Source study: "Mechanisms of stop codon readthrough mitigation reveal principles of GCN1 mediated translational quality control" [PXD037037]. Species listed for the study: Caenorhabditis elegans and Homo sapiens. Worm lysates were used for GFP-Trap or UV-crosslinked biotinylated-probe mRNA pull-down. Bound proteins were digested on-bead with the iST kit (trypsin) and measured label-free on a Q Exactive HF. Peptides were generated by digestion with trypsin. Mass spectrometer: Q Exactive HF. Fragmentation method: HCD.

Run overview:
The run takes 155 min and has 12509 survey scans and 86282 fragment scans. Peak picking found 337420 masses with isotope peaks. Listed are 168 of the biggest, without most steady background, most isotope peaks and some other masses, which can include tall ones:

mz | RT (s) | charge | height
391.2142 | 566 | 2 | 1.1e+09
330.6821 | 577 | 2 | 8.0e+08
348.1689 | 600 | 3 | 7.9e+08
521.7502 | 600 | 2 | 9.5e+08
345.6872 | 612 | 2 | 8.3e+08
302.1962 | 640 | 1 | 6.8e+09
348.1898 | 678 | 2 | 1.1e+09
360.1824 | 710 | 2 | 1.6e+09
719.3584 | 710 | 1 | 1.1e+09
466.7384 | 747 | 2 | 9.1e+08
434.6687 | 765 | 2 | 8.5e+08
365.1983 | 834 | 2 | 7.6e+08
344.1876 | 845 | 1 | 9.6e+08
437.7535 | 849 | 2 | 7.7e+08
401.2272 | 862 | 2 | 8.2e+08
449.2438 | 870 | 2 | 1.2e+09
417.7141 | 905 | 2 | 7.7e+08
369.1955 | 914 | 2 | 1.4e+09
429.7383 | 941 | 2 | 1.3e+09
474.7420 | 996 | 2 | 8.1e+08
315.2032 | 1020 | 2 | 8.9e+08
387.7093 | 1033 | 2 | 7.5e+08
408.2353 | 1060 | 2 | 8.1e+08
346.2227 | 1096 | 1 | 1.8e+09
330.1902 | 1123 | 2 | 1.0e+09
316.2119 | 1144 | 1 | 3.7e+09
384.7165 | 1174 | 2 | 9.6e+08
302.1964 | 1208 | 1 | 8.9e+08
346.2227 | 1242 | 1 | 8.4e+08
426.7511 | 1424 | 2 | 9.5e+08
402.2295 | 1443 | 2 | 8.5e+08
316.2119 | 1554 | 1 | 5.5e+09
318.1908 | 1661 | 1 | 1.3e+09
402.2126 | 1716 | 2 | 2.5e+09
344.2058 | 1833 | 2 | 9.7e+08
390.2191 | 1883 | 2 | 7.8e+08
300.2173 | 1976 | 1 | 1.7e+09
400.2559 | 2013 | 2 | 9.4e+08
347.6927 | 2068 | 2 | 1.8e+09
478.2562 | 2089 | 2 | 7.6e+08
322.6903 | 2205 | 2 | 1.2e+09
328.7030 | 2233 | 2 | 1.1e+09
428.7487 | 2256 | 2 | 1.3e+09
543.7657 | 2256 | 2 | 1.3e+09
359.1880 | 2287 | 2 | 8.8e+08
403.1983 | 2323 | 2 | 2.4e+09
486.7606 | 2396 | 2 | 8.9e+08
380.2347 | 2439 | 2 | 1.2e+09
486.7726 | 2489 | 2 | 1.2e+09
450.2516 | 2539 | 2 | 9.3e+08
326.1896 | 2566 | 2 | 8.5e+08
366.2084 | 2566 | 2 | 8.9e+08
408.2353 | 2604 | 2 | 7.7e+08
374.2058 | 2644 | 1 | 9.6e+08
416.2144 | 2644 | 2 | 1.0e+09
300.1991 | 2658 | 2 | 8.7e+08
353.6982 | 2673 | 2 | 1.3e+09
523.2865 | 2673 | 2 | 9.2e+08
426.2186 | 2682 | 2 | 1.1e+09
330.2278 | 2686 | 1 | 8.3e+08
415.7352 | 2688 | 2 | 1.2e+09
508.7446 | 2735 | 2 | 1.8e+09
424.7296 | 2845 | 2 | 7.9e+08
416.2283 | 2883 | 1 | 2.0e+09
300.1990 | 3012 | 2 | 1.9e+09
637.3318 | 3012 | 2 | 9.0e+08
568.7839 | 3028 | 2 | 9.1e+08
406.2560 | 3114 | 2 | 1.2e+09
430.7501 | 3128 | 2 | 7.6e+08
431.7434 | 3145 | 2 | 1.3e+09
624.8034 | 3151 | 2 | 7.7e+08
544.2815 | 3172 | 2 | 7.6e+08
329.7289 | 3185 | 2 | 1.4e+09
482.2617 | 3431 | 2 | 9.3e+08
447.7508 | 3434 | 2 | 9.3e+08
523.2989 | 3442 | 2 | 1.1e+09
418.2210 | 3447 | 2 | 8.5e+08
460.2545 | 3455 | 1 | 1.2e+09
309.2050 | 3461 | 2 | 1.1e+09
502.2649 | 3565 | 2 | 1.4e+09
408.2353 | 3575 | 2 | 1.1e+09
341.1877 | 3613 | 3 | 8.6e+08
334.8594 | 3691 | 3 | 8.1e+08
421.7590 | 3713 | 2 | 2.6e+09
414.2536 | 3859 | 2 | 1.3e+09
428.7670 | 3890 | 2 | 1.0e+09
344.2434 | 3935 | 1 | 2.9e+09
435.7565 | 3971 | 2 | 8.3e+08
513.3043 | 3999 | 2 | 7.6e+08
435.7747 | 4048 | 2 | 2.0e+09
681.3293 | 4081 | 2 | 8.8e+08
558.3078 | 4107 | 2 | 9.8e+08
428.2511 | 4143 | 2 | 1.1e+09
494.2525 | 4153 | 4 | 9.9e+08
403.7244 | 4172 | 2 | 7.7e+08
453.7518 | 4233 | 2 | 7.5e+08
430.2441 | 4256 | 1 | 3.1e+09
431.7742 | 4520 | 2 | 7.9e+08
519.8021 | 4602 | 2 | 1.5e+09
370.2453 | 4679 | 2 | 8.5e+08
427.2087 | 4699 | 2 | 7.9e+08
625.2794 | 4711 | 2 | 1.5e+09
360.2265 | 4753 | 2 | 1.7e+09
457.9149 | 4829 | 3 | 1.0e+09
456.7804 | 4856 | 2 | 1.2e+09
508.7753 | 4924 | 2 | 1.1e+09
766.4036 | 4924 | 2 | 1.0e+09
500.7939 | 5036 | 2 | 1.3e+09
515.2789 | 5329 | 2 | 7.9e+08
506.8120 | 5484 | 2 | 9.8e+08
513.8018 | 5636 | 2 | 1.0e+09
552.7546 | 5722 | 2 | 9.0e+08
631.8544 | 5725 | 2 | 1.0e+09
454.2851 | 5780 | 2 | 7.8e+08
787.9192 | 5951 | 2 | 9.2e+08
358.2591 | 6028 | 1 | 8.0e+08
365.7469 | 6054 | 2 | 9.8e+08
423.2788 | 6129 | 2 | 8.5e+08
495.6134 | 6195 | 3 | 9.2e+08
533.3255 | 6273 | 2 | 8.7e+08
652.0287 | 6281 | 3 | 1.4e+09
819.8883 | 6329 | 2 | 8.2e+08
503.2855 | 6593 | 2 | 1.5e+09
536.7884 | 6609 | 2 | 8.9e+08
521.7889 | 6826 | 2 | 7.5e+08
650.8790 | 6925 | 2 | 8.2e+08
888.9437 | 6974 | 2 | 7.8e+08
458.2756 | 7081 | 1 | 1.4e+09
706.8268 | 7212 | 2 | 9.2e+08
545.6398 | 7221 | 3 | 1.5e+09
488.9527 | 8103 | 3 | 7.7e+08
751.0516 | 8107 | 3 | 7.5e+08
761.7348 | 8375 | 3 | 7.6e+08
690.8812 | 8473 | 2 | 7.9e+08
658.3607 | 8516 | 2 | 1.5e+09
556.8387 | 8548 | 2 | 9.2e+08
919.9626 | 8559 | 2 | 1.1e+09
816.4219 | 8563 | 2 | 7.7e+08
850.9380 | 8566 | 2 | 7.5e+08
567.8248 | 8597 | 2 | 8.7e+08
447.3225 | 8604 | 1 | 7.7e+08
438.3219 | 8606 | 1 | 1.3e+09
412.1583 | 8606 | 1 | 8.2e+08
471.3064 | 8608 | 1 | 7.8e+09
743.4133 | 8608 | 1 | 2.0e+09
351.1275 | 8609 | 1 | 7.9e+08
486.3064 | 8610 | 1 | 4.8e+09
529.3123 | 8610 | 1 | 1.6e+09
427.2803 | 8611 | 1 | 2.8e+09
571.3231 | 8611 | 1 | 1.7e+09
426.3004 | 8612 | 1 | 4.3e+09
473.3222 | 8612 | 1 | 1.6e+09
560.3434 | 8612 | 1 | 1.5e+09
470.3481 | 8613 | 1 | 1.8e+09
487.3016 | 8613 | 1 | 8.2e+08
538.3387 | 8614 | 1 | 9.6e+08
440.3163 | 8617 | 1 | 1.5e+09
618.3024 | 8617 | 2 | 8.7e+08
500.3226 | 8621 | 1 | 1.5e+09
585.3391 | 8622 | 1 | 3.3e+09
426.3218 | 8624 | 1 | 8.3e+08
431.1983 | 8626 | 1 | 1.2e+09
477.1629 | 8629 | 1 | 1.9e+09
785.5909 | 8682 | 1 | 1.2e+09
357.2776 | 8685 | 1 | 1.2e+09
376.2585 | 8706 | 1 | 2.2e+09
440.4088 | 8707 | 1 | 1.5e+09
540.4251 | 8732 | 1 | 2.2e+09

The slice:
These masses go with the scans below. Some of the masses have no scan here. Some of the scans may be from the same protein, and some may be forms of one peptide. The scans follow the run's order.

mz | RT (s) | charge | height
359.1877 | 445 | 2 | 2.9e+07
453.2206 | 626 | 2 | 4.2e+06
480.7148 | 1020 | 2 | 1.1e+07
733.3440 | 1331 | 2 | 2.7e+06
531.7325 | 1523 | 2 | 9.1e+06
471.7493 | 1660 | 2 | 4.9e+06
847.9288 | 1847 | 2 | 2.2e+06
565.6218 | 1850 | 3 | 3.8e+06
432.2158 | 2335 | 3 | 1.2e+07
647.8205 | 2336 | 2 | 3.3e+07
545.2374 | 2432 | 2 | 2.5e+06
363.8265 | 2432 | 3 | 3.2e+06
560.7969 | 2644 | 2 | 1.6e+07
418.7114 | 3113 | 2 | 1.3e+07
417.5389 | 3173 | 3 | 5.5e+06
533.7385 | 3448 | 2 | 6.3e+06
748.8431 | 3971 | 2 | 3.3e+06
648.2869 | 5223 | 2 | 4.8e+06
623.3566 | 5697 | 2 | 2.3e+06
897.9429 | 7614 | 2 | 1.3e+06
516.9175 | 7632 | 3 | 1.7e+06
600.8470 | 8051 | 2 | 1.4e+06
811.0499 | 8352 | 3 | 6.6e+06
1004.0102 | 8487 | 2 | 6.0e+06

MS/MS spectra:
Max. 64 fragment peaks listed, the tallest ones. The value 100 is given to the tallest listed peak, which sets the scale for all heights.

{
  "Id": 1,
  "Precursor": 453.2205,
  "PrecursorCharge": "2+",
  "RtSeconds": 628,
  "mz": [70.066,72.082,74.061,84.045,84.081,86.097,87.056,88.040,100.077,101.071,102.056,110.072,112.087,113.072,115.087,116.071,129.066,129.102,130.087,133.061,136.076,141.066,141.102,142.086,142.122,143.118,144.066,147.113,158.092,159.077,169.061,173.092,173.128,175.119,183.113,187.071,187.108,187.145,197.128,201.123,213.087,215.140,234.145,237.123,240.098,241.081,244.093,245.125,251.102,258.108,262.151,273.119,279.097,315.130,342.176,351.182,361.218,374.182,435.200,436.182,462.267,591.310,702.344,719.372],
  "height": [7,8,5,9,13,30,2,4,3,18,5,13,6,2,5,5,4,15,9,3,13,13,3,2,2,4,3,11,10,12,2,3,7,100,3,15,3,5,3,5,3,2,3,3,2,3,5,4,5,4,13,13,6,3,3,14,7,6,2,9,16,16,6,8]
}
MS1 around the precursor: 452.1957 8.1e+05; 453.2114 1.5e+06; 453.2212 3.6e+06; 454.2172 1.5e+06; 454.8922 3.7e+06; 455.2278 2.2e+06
Assigned peaks: 175.119: y1+, 262.151: y2+, 361.218: y3+, 462.267: y4+, 591.310: y5+, 719.372: y6+, 187.071: b2+, 315.130: b3+, 158.092: y1-NH3+, 245.125: y2-NH3+, 702.344: y6-NH3+, 351.182: y6-H2O++, 169.061: b2-H2O+, 159.077: a2+, 173.128: TV-CO internal, 183.113: TV-H2O internal, 187.108: VS internal, 201.123: TV internal, 240.098: QE-H2O internal, 244.093: DQ internal, 258.108: QE internal, 72.082: imm V, 74.061: imm T, 84.045: imm E-H2O, 88.040: imm D, 101.071: imm Q, 102.056: imm E, 112.087: imm R-NH3
Ranked matches: {"ADQETVSR": "99%"}
From: FBA_2 domain-containing protein (CELE_Y45G5AM.3, Q9GUI8)

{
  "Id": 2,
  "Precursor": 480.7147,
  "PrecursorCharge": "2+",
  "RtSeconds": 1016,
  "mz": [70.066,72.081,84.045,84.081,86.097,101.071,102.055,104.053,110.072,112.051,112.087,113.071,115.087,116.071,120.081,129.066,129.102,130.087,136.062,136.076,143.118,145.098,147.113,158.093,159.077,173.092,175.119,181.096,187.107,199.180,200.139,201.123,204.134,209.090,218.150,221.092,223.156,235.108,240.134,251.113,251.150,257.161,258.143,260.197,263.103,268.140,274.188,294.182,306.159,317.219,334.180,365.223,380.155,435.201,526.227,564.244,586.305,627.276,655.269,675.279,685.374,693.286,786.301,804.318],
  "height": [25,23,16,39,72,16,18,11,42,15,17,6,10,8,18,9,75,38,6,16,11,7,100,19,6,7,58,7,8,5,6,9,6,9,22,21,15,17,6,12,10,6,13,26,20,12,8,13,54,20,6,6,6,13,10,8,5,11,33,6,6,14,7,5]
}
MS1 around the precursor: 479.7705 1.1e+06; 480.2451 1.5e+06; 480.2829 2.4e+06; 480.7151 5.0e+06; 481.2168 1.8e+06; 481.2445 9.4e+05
Assigned peaks: 175.119: y1+, 306.159: y2+, 435.201: y3+, 564.244: y4+, 693.286: y5+, 268.140: b2+, 526.227: b4+, 655.269: b5+, 158.093: y1-NH3+, 675.279: y5-H2O+, 251.113: b2-NH3+, 380.155: b3-NH3+, 84.045: a1+, 627.276: a5+, 101.071: imm Q, 102.055: imm E, 104.053: imm M, 112.087: imm R-NH3
Ranked matches: {"(pyro)-QREEEMR": "99%"}
From: GOLD domain-containing protein (tmed-10, Q20546)

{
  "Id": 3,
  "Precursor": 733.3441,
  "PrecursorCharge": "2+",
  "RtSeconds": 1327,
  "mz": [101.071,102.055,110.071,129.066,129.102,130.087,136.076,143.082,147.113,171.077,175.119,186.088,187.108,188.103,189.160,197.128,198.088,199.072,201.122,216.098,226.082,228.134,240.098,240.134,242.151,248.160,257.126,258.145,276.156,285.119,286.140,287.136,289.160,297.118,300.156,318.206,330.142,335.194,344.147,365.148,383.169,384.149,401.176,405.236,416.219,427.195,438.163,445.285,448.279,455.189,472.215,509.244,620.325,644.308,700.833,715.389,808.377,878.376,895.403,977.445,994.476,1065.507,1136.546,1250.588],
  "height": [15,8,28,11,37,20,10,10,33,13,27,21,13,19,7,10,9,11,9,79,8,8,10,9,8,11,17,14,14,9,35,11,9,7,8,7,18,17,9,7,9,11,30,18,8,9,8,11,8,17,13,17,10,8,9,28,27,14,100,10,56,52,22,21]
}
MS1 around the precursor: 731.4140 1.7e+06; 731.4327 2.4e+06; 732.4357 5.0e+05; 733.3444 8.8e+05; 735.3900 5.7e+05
Assigned peaks: 289.160: y2+, 509.244: y4+, 808.377: y7+, 895.403: y8+, 994.476: y9+, 1065.507: y10+, 1136.546: y11+, 1250.588: y12+, 216.098: b2+, 330.142: b3+, 401.176: b4+, 472.215: b5+, 878.376: y8-NH3+, 977.445: y9-NH3+, 198.088: b2-H2O+, 199.072: b2-NH3+, 383.169: b4-H2O+, 384.149: b4-NH3+, 455.189: b5-NH3+, 188.103: a2+, 143.082: AA internal, 186.088: NA internal, 187.108: VS internal, 240.134: AVS-H2O internal, 242.151: AAV internal, 257.126: NAA internal, 258.145: AVS internal, 287.136: TNA internal, 101.071: imm Q, 136.076: imm Y
Ranked matches: {"NTNAAVSGNQGYRN": "99%"}
From: Cuticle collagen dpy-17 (dpy-17, Q20778)

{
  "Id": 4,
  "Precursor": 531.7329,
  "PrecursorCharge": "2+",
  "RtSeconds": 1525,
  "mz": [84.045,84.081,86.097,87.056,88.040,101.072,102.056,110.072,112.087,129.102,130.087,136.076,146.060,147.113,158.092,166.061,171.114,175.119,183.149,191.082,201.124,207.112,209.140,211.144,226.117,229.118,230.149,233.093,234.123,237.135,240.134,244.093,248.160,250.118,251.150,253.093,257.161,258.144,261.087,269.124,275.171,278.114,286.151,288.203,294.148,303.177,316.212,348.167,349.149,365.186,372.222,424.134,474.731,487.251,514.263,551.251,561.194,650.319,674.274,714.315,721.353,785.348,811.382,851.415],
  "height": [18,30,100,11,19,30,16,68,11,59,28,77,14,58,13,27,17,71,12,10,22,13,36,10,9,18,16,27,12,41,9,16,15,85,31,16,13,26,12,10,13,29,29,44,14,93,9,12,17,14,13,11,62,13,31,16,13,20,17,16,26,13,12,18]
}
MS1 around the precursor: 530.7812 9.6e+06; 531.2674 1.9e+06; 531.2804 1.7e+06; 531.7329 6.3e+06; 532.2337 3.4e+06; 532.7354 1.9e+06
Assigned peaks: 147.113: y1+, 294.148: y2+, 365.186: y3+, 551.251: y5+, 714.315: y6+, 785.348: y7+, 278.114: b2+, 349.149: b3+, 129.102: y1-H2O+, 130.087: y1-NH3+, 230.149: y2-CH4SO+, 487.251: y5-CH4SO+, 650.319: y6-CH4SO+, 721.353: y7-CH4SO+, 261.087: b2-NH3+, 87.056: a1+, 250.118: a2+, 84.045: imm E-H2O, 84.081: imm K-NH3, 102.056: imm E, 136.076: imm Y
Ranked matches: {"NYAYGEAM(ox)K": "99%"}
From: Proteasome subunit alpha type-3 (pas-7, Q09583)

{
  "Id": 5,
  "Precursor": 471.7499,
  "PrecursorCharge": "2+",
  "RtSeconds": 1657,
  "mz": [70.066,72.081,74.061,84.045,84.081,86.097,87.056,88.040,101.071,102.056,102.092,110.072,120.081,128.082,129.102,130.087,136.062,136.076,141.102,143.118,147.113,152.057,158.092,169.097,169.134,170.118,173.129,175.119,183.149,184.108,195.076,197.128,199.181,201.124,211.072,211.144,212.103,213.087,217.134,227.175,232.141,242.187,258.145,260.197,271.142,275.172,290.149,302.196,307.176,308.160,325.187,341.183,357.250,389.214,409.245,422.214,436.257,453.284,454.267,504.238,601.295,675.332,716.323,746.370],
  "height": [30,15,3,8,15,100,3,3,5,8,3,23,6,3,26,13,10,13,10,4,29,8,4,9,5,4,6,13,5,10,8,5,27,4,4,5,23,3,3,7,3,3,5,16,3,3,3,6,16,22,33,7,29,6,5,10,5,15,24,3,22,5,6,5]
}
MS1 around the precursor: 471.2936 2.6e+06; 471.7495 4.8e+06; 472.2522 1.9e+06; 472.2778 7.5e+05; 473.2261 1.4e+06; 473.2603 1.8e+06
Assigned peaks: 147.113: y1+, 275.172: y2+, 389.214: y3+, 504.238: y4+, 601.295: y5+, 716.323: y6+, 227.175: b2+, 129.102: y1-H2O+, 130.087: y1-NH3+, 258.145: y2-NH3+, 199.181: a2+, 70.066: imm P, 84.045: imm Q-NH3, 84.081: imm K-NH3, 86.097: imm L/I, 87.056: imm N, 88.040: imm D, 101.071: imm Q
Ranked matches: {"ILDPDNQK": "99%"}
From: E3 ubiquitin-protein ligase RBBP6 (rbpl-1, O62235)

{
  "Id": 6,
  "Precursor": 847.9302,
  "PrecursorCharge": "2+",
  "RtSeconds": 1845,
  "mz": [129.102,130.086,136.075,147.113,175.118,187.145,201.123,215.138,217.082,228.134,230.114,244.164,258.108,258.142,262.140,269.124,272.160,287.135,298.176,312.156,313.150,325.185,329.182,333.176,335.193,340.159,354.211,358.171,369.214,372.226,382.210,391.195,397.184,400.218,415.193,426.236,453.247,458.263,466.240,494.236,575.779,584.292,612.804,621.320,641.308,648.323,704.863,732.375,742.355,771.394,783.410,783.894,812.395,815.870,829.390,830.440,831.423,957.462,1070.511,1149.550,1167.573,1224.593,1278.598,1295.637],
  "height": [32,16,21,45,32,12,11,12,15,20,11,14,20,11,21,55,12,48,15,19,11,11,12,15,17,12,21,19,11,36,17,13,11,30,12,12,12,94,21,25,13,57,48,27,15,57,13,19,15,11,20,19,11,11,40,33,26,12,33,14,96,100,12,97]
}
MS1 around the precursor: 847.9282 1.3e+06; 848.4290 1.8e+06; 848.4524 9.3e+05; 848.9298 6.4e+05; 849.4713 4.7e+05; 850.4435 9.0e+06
Assigned peaks: 147.113: y1+, 333.176: y3+, 957.462: y9+, 1070.511: y10+, 1167.573: y11+, 584.292: y11++, 1224.593: y12+, 612.804: y12++, 1295.637: y13+, 648.323: y13++, 704.863: y14++, 783.894: y16++, 230.114: b3+, 287.135: b4+, 400.218: b5+, 129.102: y1-H2O+, 130.086: y1-NH3+, 258.142: y2-H2O+, 1149.550: y11-H2O+, 575.779: y11-NH3++, 1278.598: y13-NH3+, 269.124: b4-H2O+, 382.210: b5-H2O+, 453.247: b6-H2O+, 372.226: a5+, 272.160: TGI internal, 340.159: GPQG internal
Ranked matches: {"GATGIAGPP(ox)GERGPQGEK": "70%"}
From: Cuticle collagen dpy-17 (dpy-17, Q20778), if the peptide is right

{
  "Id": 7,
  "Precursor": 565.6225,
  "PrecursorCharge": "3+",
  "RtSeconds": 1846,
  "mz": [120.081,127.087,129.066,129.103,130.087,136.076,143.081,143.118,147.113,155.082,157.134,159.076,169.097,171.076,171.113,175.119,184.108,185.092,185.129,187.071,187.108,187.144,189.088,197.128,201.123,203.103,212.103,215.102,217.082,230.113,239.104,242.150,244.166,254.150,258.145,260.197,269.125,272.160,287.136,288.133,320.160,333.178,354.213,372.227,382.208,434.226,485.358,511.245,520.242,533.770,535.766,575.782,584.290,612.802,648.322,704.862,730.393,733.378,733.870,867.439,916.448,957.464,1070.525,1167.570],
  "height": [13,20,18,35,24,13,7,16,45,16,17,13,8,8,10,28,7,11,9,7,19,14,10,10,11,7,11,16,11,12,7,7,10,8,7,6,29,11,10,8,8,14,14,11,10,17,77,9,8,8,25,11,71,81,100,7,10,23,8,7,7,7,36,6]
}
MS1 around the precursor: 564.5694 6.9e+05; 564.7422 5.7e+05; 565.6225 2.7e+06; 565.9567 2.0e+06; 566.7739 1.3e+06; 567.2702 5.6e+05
Assigned peaks: 147.113: y1+, 333.178: y3+, 957.464: y9+, 1070.525: y10+, 535.766: y10++, 1167.570: y11+, 584.290: y11++, 612.802: y12++, 648.322: y13++, 704.862: y14++, 733.378: y15++, 129.066: b2+, 230.113: b3+, 287.136: b4+, 129.103: y1-H2O+, 130.087: y1-NH3+, 258.145: y2-H2O+, 575.782: y11-NH3++, 212.103: b3-H2O+, 269.125: b4-H2O+, 382.208: b5-H2O+, 127.087: GP-CO internal, 143.081: P(ox)G-CO internal, 143.118: GI-CO internal, 155.082: GP internal, 157.134: IA-CO internal, 159.076: TG internal, 171.076: P(ox)G internal, 171.113: GI internal, 185.129: IA internal, 187.071: GE internal, 242.150: GIA internal, 254.150: TGI-H2O internal, 272.160: TGI internal
Ranked matches: {"GATGIAGPP(ox)GERGPQGEK": "65%", "GATGIAGPPGERGP(ox)QGEK": "10%"}
The site of the modification is ambiguous.
From: Cuticle collagen dpy-17 (dpy-17, Q20778), if the peptide is right

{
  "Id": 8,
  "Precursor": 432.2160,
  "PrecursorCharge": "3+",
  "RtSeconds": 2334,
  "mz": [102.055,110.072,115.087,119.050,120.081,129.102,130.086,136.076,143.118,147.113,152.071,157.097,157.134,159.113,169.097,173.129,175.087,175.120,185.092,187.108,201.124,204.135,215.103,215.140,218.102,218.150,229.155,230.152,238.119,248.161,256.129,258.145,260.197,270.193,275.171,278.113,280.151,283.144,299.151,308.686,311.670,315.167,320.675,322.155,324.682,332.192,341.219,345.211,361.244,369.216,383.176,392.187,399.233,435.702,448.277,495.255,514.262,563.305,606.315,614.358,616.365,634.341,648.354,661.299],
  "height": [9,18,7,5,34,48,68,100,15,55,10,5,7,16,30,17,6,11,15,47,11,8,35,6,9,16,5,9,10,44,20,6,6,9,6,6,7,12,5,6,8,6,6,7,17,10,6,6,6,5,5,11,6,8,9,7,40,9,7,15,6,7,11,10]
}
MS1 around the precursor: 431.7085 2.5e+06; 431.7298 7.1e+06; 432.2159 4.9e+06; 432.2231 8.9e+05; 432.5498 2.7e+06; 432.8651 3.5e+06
Assigned peaks: 147.113: y1+, 248.161: y2+, 361.244: y3+, 448.277: y4+, 563.305: y5+, 634.341: y6+, 270.193: b2+, 399.233: b3+, 514.262: b4+, 661.299: b5+, 129.102: y1-H2O+, 130.086: y1-NH3+, 230.152: y2-H2O+, 102.055: imm E
Ranked matches: {"RLEDM(ox)ADSITK": "99%"}
From: GOLD domain-containing protein (tmed-10, Q20546)

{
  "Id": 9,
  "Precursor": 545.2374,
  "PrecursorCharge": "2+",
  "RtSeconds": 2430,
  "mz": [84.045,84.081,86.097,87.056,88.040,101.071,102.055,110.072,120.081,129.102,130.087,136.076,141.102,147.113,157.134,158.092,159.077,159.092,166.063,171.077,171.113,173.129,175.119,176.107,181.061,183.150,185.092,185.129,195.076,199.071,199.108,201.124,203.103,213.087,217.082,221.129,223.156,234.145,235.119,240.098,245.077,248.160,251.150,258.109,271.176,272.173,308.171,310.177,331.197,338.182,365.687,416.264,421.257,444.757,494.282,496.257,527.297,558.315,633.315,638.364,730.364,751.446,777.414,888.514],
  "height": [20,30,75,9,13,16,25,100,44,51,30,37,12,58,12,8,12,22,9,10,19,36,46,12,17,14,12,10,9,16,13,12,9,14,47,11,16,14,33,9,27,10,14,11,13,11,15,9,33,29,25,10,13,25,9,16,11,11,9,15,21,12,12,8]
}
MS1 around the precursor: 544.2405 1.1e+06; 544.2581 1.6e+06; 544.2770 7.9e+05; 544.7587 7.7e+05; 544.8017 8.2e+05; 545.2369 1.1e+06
Assigned peaks: 147.113: y1+, 310.177: y2+, 496.257: y3+, 633.315: y4+, 730.364: y5+, 365.687: y5++, 245.077: b2+, 129.102: y1-H2O+, 130.087: y1-NH3+, 88.040: a1+, 217.082: a2+, 84.045: imm E-H2O, 84.081: imm K-NH3, 102.055: imm E, 110.072: imm H, 136.076: imm Y, 159.092: imm W
Ranked matches: {"DEDPHWYK": "99%"}
From: Sex muscle abnormal protein 5 (sem-5, P29355)

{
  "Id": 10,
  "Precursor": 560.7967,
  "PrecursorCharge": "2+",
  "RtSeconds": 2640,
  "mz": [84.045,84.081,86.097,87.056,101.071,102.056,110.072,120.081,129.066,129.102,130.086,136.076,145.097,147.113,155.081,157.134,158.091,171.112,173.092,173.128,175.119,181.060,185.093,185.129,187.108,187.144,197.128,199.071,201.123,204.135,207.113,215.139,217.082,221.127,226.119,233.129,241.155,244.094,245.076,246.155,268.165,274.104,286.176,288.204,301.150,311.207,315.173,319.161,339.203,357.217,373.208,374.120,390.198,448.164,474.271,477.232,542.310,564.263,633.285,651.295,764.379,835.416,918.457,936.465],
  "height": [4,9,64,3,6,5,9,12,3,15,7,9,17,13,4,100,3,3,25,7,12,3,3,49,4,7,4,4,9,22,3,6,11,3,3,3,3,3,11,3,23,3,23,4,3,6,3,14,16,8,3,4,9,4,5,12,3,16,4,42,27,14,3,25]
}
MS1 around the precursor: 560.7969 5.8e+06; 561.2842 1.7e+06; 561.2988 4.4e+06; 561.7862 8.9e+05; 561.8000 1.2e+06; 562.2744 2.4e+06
Assigned peaks: 147.113: y1+, 204.135: y2+, 319.161: y3+, 390.198: y4+, 477.232: y5+, 564.263: y6+, 651.295: y7+, 764.379: y8+, 835.416: y9+, 936.465: y10+, 185.129: b2+, 286.176: b3+, 357.217: b4+, 129.102: y1-H2O+, 130.086: y1-NH3+, 187.108: y2-NH3+, 301.150: y3-H2O+, 633.285: y7-H2O+, 918.457: y10-H2O+, 268.165: b3-H2O+, 339.203: b4-H2O+, 157.134: a2+, 145.097: TA-CO internal, 155.081: TA-H2O internal, 173.092: TA internal, 173.128: LS-CO internal, 187.144: IT-CO internal, 197.128: IT-H2O internal, 201.123: LS internal, 215.139: IT internal, 244.094: ADG internal, 274.104: SAD internal, 373.208: TALS internal, 84.081: imm K-NH3, 86.097: imm L/I
Ranked matches: {"AITALSSSADGK": "99%"}
From: Actin-interacting protein 1 (unc-78, Q11176)

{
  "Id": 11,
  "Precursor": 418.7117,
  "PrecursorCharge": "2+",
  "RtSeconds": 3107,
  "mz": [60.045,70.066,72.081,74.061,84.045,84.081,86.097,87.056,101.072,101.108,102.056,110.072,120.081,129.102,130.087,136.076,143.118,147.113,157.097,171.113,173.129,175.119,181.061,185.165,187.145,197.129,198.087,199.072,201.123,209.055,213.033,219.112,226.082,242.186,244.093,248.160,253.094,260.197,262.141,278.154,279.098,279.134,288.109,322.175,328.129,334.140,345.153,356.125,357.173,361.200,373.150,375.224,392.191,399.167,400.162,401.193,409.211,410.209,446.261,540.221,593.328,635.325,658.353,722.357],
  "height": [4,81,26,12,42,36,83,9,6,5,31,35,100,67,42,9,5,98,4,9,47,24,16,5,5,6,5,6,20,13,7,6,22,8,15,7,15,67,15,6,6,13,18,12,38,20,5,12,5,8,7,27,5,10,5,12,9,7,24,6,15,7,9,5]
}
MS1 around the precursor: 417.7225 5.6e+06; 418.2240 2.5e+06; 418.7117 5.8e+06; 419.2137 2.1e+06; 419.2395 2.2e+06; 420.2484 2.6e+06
Assigned peaks: 147.113: y1+, 260.197: y2+, 375.224: y3+, 446.261: y4+, 593.328: y5+, 244.093: b2+, 129.102: y1-H2O+, 130.087: y1-NH3+, 242.186: y2-H2O+, 226.082: b2-H2O+, 373.150: b3-H2O+, 102.056: a1+, 219.112: FA internal, 334.140: FAD internal, 84.045: imm E-H2O, 84.081: imm K-NH3, 86.097: imm L/I, 87.056: imm N, 101.108: imm K, 120.081: imm F
Ranked matches: {"ENFADLK": "90%"}
From: GOLD domain-containing protein (tmed-10, Q20546)

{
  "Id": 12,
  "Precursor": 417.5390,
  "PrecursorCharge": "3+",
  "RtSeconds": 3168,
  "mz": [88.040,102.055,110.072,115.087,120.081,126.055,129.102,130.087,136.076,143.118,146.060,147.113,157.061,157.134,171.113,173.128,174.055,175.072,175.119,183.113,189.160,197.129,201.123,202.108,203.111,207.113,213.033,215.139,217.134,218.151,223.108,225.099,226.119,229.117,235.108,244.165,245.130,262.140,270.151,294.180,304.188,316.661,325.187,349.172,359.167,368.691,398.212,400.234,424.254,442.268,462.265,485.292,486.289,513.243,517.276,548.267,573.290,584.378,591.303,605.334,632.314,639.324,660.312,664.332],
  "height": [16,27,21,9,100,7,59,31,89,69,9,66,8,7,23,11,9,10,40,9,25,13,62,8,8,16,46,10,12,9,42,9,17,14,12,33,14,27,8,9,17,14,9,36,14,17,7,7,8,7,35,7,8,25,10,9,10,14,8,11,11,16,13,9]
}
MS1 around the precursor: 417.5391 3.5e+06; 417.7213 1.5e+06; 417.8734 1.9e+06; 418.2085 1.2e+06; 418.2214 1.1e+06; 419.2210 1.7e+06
Assigned peaks: 147.113: y1+, 262.140: y2+, 349.172: y3+, 591.303: y5+, 359.167: b3+, 513.243: b5+, 660.312: b6+, 129.102: y1-H2O+, 130.087: y1-NH3+, 573.290: y5-H2O+, 88.040: a1+, 175.072: a2+, 632.314: a6+, 398.212: SRPG internal, 102.055: imm E, 120.081: imm F
Ranked matches: {"DSRPGFELSDK": "95%"}
From: Cadherin-related hmr-1 (hmr-1, Q967F4)

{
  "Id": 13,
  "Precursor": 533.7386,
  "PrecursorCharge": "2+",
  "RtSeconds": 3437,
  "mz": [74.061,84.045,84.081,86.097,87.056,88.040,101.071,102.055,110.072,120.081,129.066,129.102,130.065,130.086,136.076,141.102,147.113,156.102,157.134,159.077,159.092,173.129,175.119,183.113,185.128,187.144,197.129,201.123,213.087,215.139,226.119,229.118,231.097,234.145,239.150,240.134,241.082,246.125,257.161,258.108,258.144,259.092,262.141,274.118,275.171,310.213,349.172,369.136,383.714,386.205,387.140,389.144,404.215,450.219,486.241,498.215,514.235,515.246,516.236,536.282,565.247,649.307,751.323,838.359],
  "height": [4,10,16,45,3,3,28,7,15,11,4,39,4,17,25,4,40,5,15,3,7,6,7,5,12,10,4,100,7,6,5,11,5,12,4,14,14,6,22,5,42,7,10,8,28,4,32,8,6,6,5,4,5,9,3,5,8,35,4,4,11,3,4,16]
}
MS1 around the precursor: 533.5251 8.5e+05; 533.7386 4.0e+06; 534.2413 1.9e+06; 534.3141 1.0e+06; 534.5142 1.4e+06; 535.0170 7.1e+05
Assigned peaks: 147.113: y1+, 234.145: y2+, 450.219: y4+, 565.247: y5+, 751.323: y6+, 838.359: y7+, 229.118: b2+, 129.102: y1-H2O+, 130.086: y1-NH3+, 274.118: y5-H2O++, 88.040: a1+, 201.123: a2+, 389.144: SWD internal, 84.045: imm E-H2O, 84.081: imm K-NH3, 86.097: imm L/I, 102.055: imm E, 159.092: imm W
Ranked matches: {"DISWDSESK": "99%"}
From: Actin-interacting protein 1 (unc-78, Q11176)

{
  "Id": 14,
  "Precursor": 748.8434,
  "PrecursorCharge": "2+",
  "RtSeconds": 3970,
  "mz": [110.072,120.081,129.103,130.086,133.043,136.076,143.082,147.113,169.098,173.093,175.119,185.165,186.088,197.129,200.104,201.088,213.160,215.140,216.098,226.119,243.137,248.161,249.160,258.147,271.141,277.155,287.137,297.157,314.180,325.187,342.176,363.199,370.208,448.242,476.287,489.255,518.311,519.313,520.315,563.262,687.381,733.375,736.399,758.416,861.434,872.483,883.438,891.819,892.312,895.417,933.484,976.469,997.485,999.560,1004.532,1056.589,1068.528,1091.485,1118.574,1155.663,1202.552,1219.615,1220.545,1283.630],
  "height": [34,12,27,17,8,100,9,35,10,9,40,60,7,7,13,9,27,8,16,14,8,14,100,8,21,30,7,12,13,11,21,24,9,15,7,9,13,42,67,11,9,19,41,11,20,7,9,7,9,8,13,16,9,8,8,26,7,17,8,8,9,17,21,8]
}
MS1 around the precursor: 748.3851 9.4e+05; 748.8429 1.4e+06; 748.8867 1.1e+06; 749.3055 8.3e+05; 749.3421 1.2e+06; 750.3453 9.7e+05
Assigned peaks: 147.113: y1+, 248.161: y2+, 448.242: y4+, 563.262: y5+, 733.375: y7+, 861.434: y9+, 976.469: y10+, 1091.485: y11+, 1220.545: y12+, 277.155: b2+, 129.103: y1-H2O+, 130.086: y1-NH3+, 249.160: a2+, 186.088: GAG internal, 136.076: imm Y
Ranked matches: {"YLEDN(deam)GAGLDAETK": "99%"}
From: Putative peroxisomal biogenesis factor 19 (prx-19, P34453)

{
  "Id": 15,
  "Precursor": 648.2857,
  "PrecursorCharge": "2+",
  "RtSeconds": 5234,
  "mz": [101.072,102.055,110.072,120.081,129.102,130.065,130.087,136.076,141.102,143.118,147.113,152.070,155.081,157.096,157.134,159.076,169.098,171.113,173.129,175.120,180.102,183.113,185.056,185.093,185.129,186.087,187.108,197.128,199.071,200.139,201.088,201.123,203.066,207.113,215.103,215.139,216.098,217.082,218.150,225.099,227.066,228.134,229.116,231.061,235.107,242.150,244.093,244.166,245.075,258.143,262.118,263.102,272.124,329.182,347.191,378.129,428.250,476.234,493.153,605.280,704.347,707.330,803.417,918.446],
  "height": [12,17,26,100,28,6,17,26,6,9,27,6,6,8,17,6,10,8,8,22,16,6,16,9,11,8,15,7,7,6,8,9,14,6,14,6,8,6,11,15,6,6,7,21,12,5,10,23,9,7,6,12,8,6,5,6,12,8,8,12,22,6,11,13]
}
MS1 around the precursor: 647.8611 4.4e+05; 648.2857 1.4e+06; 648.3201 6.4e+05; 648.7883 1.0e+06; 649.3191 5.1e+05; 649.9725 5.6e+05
Assigned peaks: 147.113: y1+, 218.150: y2+, 347.191: y3+, 476.234: y4+, 605.280: y5+, 704.347: y6+, 803.417: y7+, 918.446: y8+, 231.061: b2+, 378.129: b3+, 493.153: b4+, 129.102: y1-H2O+, 130.087: y1-NH3+, 200.139: y2-H2O+, 201.123: y2-NH3+, 329.182: y3-H2O+, 203.066: a2+, 102.055: imm E, 120.081: imm F
Ranked matches: {"DDFDVVEEEAK": "99%"}
From: ZZ-type domain-containing protein (gldi-4, Q17746)

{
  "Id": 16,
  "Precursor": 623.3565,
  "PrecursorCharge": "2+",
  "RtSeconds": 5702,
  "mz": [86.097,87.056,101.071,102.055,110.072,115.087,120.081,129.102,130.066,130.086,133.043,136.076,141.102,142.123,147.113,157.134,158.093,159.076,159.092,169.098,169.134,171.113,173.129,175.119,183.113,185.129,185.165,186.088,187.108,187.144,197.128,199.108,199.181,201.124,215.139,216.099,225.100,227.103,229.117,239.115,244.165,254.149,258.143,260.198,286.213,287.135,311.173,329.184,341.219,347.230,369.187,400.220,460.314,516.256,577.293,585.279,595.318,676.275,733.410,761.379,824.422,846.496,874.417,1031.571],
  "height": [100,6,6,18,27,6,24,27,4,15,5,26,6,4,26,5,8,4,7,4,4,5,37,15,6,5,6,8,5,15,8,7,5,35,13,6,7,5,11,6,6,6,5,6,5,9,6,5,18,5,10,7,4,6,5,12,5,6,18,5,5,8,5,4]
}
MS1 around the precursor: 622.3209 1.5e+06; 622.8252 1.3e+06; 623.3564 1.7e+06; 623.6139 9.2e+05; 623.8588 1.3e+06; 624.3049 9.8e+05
Assigned peaks: 147.113: y1+, 260.198: y2+, 347.230: y3+, 460.314: y4+, 733.410: y7+, 846.496: y8+, 1031.571: y10+, 215.139: b2+, 329.184: b3+, 400.220: b4+, 129.102: y1-H2O+, 130.086: y1-NH3+, 197.128: b2-H2O+, 311.173: b3-H2O+, 187.144: a2+, 258.143: IGS internal, 287.135: TNA internal, 86.097: imm L/I, 87.056: imm N, 102.055: imm E
Ranked matches: {"ITNAIGSELSIK": "99%"}
From: Phosphorylated adapter RNA export protein (CELE_Y71H2B.2, Q9N4E8)

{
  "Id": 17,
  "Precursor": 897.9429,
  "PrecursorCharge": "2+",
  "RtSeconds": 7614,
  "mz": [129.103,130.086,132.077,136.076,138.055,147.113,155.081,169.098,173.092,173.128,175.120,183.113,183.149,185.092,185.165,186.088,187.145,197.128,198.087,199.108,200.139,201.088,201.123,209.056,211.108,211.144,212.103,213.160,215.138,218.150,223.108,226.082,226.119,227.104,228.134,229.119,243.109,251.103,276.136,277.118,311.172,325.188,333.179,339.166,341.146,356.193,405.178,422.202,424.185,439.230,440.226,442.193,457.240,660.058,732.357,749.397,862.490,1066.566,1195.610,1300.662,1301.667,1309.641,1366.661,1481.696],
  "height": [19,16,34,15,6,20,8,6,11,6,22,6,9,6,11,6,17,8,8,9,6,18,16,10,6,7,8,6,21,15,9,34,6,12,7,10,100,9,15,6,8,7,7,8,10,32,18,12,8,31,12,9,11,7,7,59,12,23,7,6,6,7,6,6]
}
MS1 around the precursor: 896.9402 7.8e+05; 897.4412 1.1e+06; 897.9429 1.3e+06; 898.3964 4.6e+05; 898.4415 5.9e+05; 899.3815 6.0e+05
Assigned peaks: 175.120: y1+, 749.397: y6+, 862.490: y7+, 1066.566: y9+, 1195.610: y10+, 1309.641: y11+, 1366.661: y12+, 1481.696: y13+, 201.088: b2+, 732.357: y6-NH3+, 173.092: a2+, 136.076: imm Y
Ranked matches: {"AELDGNEGFIPSNYIR": "99%"}
From: Sex muscle abnormal protein 5 (sem-5, P29355)

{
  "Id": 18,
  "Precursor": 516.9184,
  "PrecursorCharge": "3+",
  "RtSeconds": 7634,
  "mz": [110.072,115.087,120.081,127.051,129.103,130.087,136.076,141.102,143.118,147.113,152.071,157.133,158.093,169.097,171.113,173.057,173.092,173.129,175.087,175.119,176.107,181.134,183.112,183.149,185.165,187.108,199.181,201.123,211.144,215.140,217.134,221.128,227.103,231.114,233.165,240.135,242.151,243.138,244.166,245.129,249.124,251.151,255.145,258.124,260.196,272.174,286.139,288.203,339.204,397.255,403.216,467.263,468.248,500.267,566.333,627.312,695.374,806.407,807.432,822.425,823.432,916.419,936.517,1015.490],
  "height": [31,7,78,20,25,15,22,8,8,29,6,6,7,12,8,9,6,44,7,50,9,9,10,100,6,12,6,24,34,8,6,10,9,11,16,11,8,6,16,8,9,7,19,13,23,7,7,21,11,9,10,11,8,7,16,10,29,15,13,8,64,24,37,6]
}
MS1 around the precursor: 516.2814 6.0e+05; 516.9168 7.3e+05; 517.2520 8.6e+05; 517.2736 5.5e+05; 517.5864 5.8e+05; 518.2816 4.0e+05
Assigned peaks: 147.113: y1+, 260.196: y2+, 397.255: y3+, 627.312: y5+, 916.419: y7+, 1015.490: y8+, 173.057: b2+, 286.139: b3+, 129.103: y1-H2O+, 130.087: y1-NH3+, 110.072: imm H, 120.081: imm F
Ranked matches: {"GDLFTVSW(ox)DDHLK": "75%"}
From: Actin-interacting protein 1 (unc-78, Q11176), if the peptide is right

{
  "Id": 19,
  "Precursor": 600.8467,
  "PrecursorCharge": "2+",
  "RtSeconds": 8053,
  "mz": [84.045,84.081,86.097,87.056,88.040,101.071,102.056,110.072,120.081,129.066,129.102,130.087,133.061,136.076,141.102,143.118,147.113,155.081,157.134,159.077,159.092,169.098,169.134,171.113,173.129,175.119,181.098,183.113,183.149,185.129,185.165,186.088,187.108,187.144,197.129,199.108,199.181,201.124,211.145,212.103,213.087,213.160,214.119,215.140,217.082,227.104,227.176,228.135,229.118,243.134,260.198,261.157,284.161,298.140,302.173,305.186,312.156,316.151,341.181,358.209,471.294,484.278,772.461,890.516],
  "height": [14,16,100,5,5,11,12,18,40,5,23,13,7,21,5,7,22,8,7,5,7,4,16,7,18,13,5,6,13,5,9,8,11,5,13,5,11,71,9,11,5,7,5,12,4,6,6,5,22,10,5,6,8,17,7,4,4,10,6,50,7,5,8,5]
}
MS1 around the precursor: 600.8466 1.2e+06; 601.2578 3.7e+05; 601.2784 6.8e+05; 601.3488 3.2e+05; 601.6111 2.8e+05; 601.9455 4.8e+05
Assigned peaks: 147.113: y1+, 261.157: y2+, 358.209: y3+, 471.294: y4+, 772.461: y7+, 229.118: b2+, 316.151: b3+, 129.102: y1-H2O+, 130.087: y1-NH3+, 341.181: y3-NH3+, 298.140: b3-H2O+, 88.040: a1+, 201.124: a2+, 183.149: IP-CO internal, 187.144: IT-CO internal, 197.129: IT-H2O internal, 199.181: II-CO internal, 211.145: IP internal, 212.103: PN internal, 215.140: IT internal, 227.176: II internal, 284.161: SIT-H2O internal, 302.173: SIT internal, 84.081: imm K-NH3, 86.097: imm L/I, 87.056: imm N
Ranked matches: {"DISITSIIPNK": "99%"}
From: E3 ubiquitin-protein ligase RBBP6 (rbpl-1, O62235)

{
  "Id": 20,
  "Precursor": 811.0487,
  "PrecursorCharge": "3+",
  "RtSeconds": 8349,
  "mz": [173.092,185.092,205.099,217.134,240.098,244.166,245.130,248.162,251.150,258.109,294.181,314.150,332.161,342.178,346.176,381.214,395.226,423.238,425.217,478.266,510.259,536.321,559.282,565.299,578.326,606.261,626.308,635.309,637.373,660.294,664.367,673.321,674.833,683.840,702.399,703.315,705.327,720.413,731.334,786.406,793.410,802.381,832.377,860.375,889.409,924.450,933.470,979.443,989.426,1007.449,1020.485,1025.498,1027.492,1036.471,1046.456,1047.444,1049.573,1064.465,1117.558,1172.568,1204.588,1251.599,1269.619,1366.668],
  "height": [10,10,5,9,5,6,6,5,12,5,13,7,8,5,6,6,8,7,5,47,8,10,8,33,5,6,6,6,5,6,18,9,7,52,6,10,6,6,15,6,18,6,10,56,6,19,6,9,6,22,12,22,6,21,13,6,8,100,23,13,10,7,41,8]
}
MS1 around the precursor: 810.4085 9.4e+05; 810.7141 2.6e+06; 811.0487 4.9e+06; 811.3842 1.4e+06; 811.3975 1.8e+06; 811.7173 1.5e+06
Assigned peaks: 294.181: y2+, 381.214: y3+, 478.266: y4+, 565.299: y5+, 664.367: y6+, 793.410: y7+, 924.450: y8+, 1025.498: y9+, 1172.568: y10+, 1269.619: y11+, 635.309: y11++, 1366.668: y12+, 683.840: y12++, 173.092: b2+, 660.294: b6+, 731.334: b7+, 860.375: b8+, 1007.449: b9+, 1064.465: b10+, 1251.599: y11-H2O+, 626.308: y11-H2O++, 674.833: y12-H2O++, 989.426: b9-H2O+, 1046.456: b10-H2O+, 1047.444: b10-NH3+, 832.377: a8+, 979.443: a9+, 1036.471: a10+, 185.092: SP internal, 205.099: FG internal, 217.134: PF-CO internal, 245.130: PF internal, 314.150: PSF-H2O internal, 332.161: PSF internal, 346.176: PFT internal, 606.261: PFTME internal, 703.315: PPFTME internal, 705.327: PFTMEV internal
Ranked matches: {"ATDRDTAEFGPPFTMEVSPSFK selected as M+1": "99%"}
From: Cadherin-related hmr-1 (hmr-1, Q967F4)

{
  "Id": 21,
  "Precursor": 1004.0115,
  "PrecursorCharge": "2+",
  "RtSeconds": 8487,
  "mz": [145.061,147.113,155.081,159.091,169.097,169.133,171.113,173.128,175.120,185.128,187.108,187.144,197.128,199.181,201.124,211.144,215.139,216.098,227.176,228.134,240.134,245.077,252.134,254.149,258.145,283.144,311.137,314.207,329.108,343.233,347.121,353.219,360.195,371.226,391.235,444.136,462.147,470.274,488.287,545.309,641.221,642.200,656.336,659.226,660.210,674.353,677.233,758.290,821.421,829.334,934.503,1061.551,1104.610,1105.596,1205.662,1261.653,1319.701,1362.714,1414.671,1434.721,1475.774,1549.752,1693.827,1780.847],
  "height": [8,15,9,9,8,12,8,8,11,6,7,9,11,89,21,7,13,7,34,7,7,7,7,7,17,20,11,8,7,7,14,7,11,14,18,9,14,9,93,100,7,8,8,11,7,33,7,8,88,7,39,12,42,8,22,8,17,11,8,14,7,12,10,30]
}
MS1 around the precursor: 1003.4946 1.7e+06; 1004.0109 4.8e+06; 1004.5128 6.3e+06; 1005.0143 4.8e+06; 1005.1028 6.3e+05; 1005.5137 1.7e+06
Assigned peaks: 147.113: y1+, 391.235: y3+, 488.287: y4+, 545.309: y5+, 674.353: y6+, 821.421: y7+, 934.503: y8+, 1104.610: y10+, 1205.662: y11+, 1319.701: y12+, 1434.721: y13+, 1549.752: y14+, 1780.847: y17+, 227.176: b2+, 314.207: b3+, 371.226: b4+, 470.274: y4-H2O+, 656.336: y6-H2O+, 353.219: b4-H2O+, 199.181: a2+, 343.233: a4+, 145.061: SG internal, 155.081: GP internal, 171.113: VA internal, 173.128: IS-CO internal, 185.128: AI internal, 201.124: IS internal, 216.098: NT internal, 240.134: ISG-H2O internal, 252.134: GPP internal, 258.145: ISG internal, 347.121: SGSD internal
Ranked matches: {"IISGSDDNTVAIFEGPPFK": "99%"}
From: Actin-interacting protein 1 (unc-78, Q11176)

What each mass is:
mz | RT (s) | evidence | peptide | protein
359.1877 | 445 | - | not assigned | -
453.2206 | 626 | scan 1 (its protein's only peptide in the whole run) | ADQETVSR | FBA_2 domain-containing protein (Q9GUI8) (rests on one peptide)
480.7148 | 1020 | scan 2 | (pyro)-QREEEMR | tmed-10
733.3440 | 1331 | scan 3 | NTNAAVSGNQGYRN | dpy-17
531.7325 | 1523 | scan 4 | NYAYGEAM(ox)K | pas-7
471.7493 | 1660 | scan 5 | ILDPDNQK | rbpl-1
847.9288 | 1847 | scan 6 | GATGIAGPP(ox)GERGPQGEK (uncertain) | dpy-17, if the peptide is right
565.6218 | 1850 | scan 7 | GATGIAGPP(ox)GERGPQGEK (uncertain) | dpy-17, if the peptide is right
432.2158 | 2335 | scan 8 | RLEDM(ox)ADSITK | tmed-10
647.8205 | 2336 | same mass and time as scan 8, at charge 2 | RLEDM(ox)ADSITK | tmed-10
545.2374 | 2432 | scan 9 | DEDPHWYK | sem-5
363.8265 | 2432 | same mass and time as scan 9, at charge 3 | DEDPHWYK | sem-5
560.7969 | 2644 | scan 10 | AITALSSSADGK | unc-78
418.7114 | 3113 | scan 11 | ENFADLK | tmed-10
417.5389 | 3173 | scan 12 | DSRPGFELSDK | hmr-1
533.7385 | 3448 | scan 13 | DISWDSESK | unc-78
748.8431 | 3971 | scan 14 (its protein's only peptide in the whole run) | YLEDN(deam)GAGLDAETK | prx-19 (rests on one peptide)
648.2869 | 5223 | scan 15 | DDFDVVEEEAK | gldi-4
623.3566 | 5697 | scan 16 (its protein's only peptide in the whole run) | ITNAIGSELSIK | Phosphorylated adapter RNA export protein (Q9N4E8) (rests on one peptide)
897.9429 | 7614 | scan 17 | AELDGNEGFIPSNYIR | sem-5
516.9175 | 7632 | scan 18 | GDLFTVSW(ox)DDHLK (uncertain) | unc-78, if the peptide is right
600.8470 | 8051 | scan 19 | DISITSIIPNK | rbpl-1
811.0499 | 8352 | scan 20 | ATDRDTAEFGPPFTMEVSPSFK selected as M+1 | hmr-1
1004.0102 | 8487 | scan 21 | IISGSDDNTVAIFEGPPFK | unc-78

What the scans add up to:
- Scans 2, 8 and 11: 3 peptides of GOLD domain-containing protein (tmed-10, Q20546). These scans cover residues 69-75, 138-148 and 155-161 of its 204 residues.
- Scans 5 and 19: 2 peptides of E3 ubiquitin-protein ligase RBBP6 (rbpl-1, O62235). These scans cover residues 272-279 and 288-298 of its 1128 residues.
- Scans 9 and 17: 2 peptides of Sex muscle abnormal protein 5 (sem-5, P29355). These scans cover residues 31-54 of its 228 residues.
- Scans 10, 13 and 21: 3 peptides of Actin-interacting protein 1 (unc-78, Q11176). These scans cover residues 108-116, 163-181 and 326-337 of its 611 residues. Scan 18 may belong here too.
- Scans 12 and 20: 2 peptides of Cadherin-related hmr-1 (hmr-1, Q967F4). These scans cover residues 1897-1918 and 2030-2040 of its 2920 residues.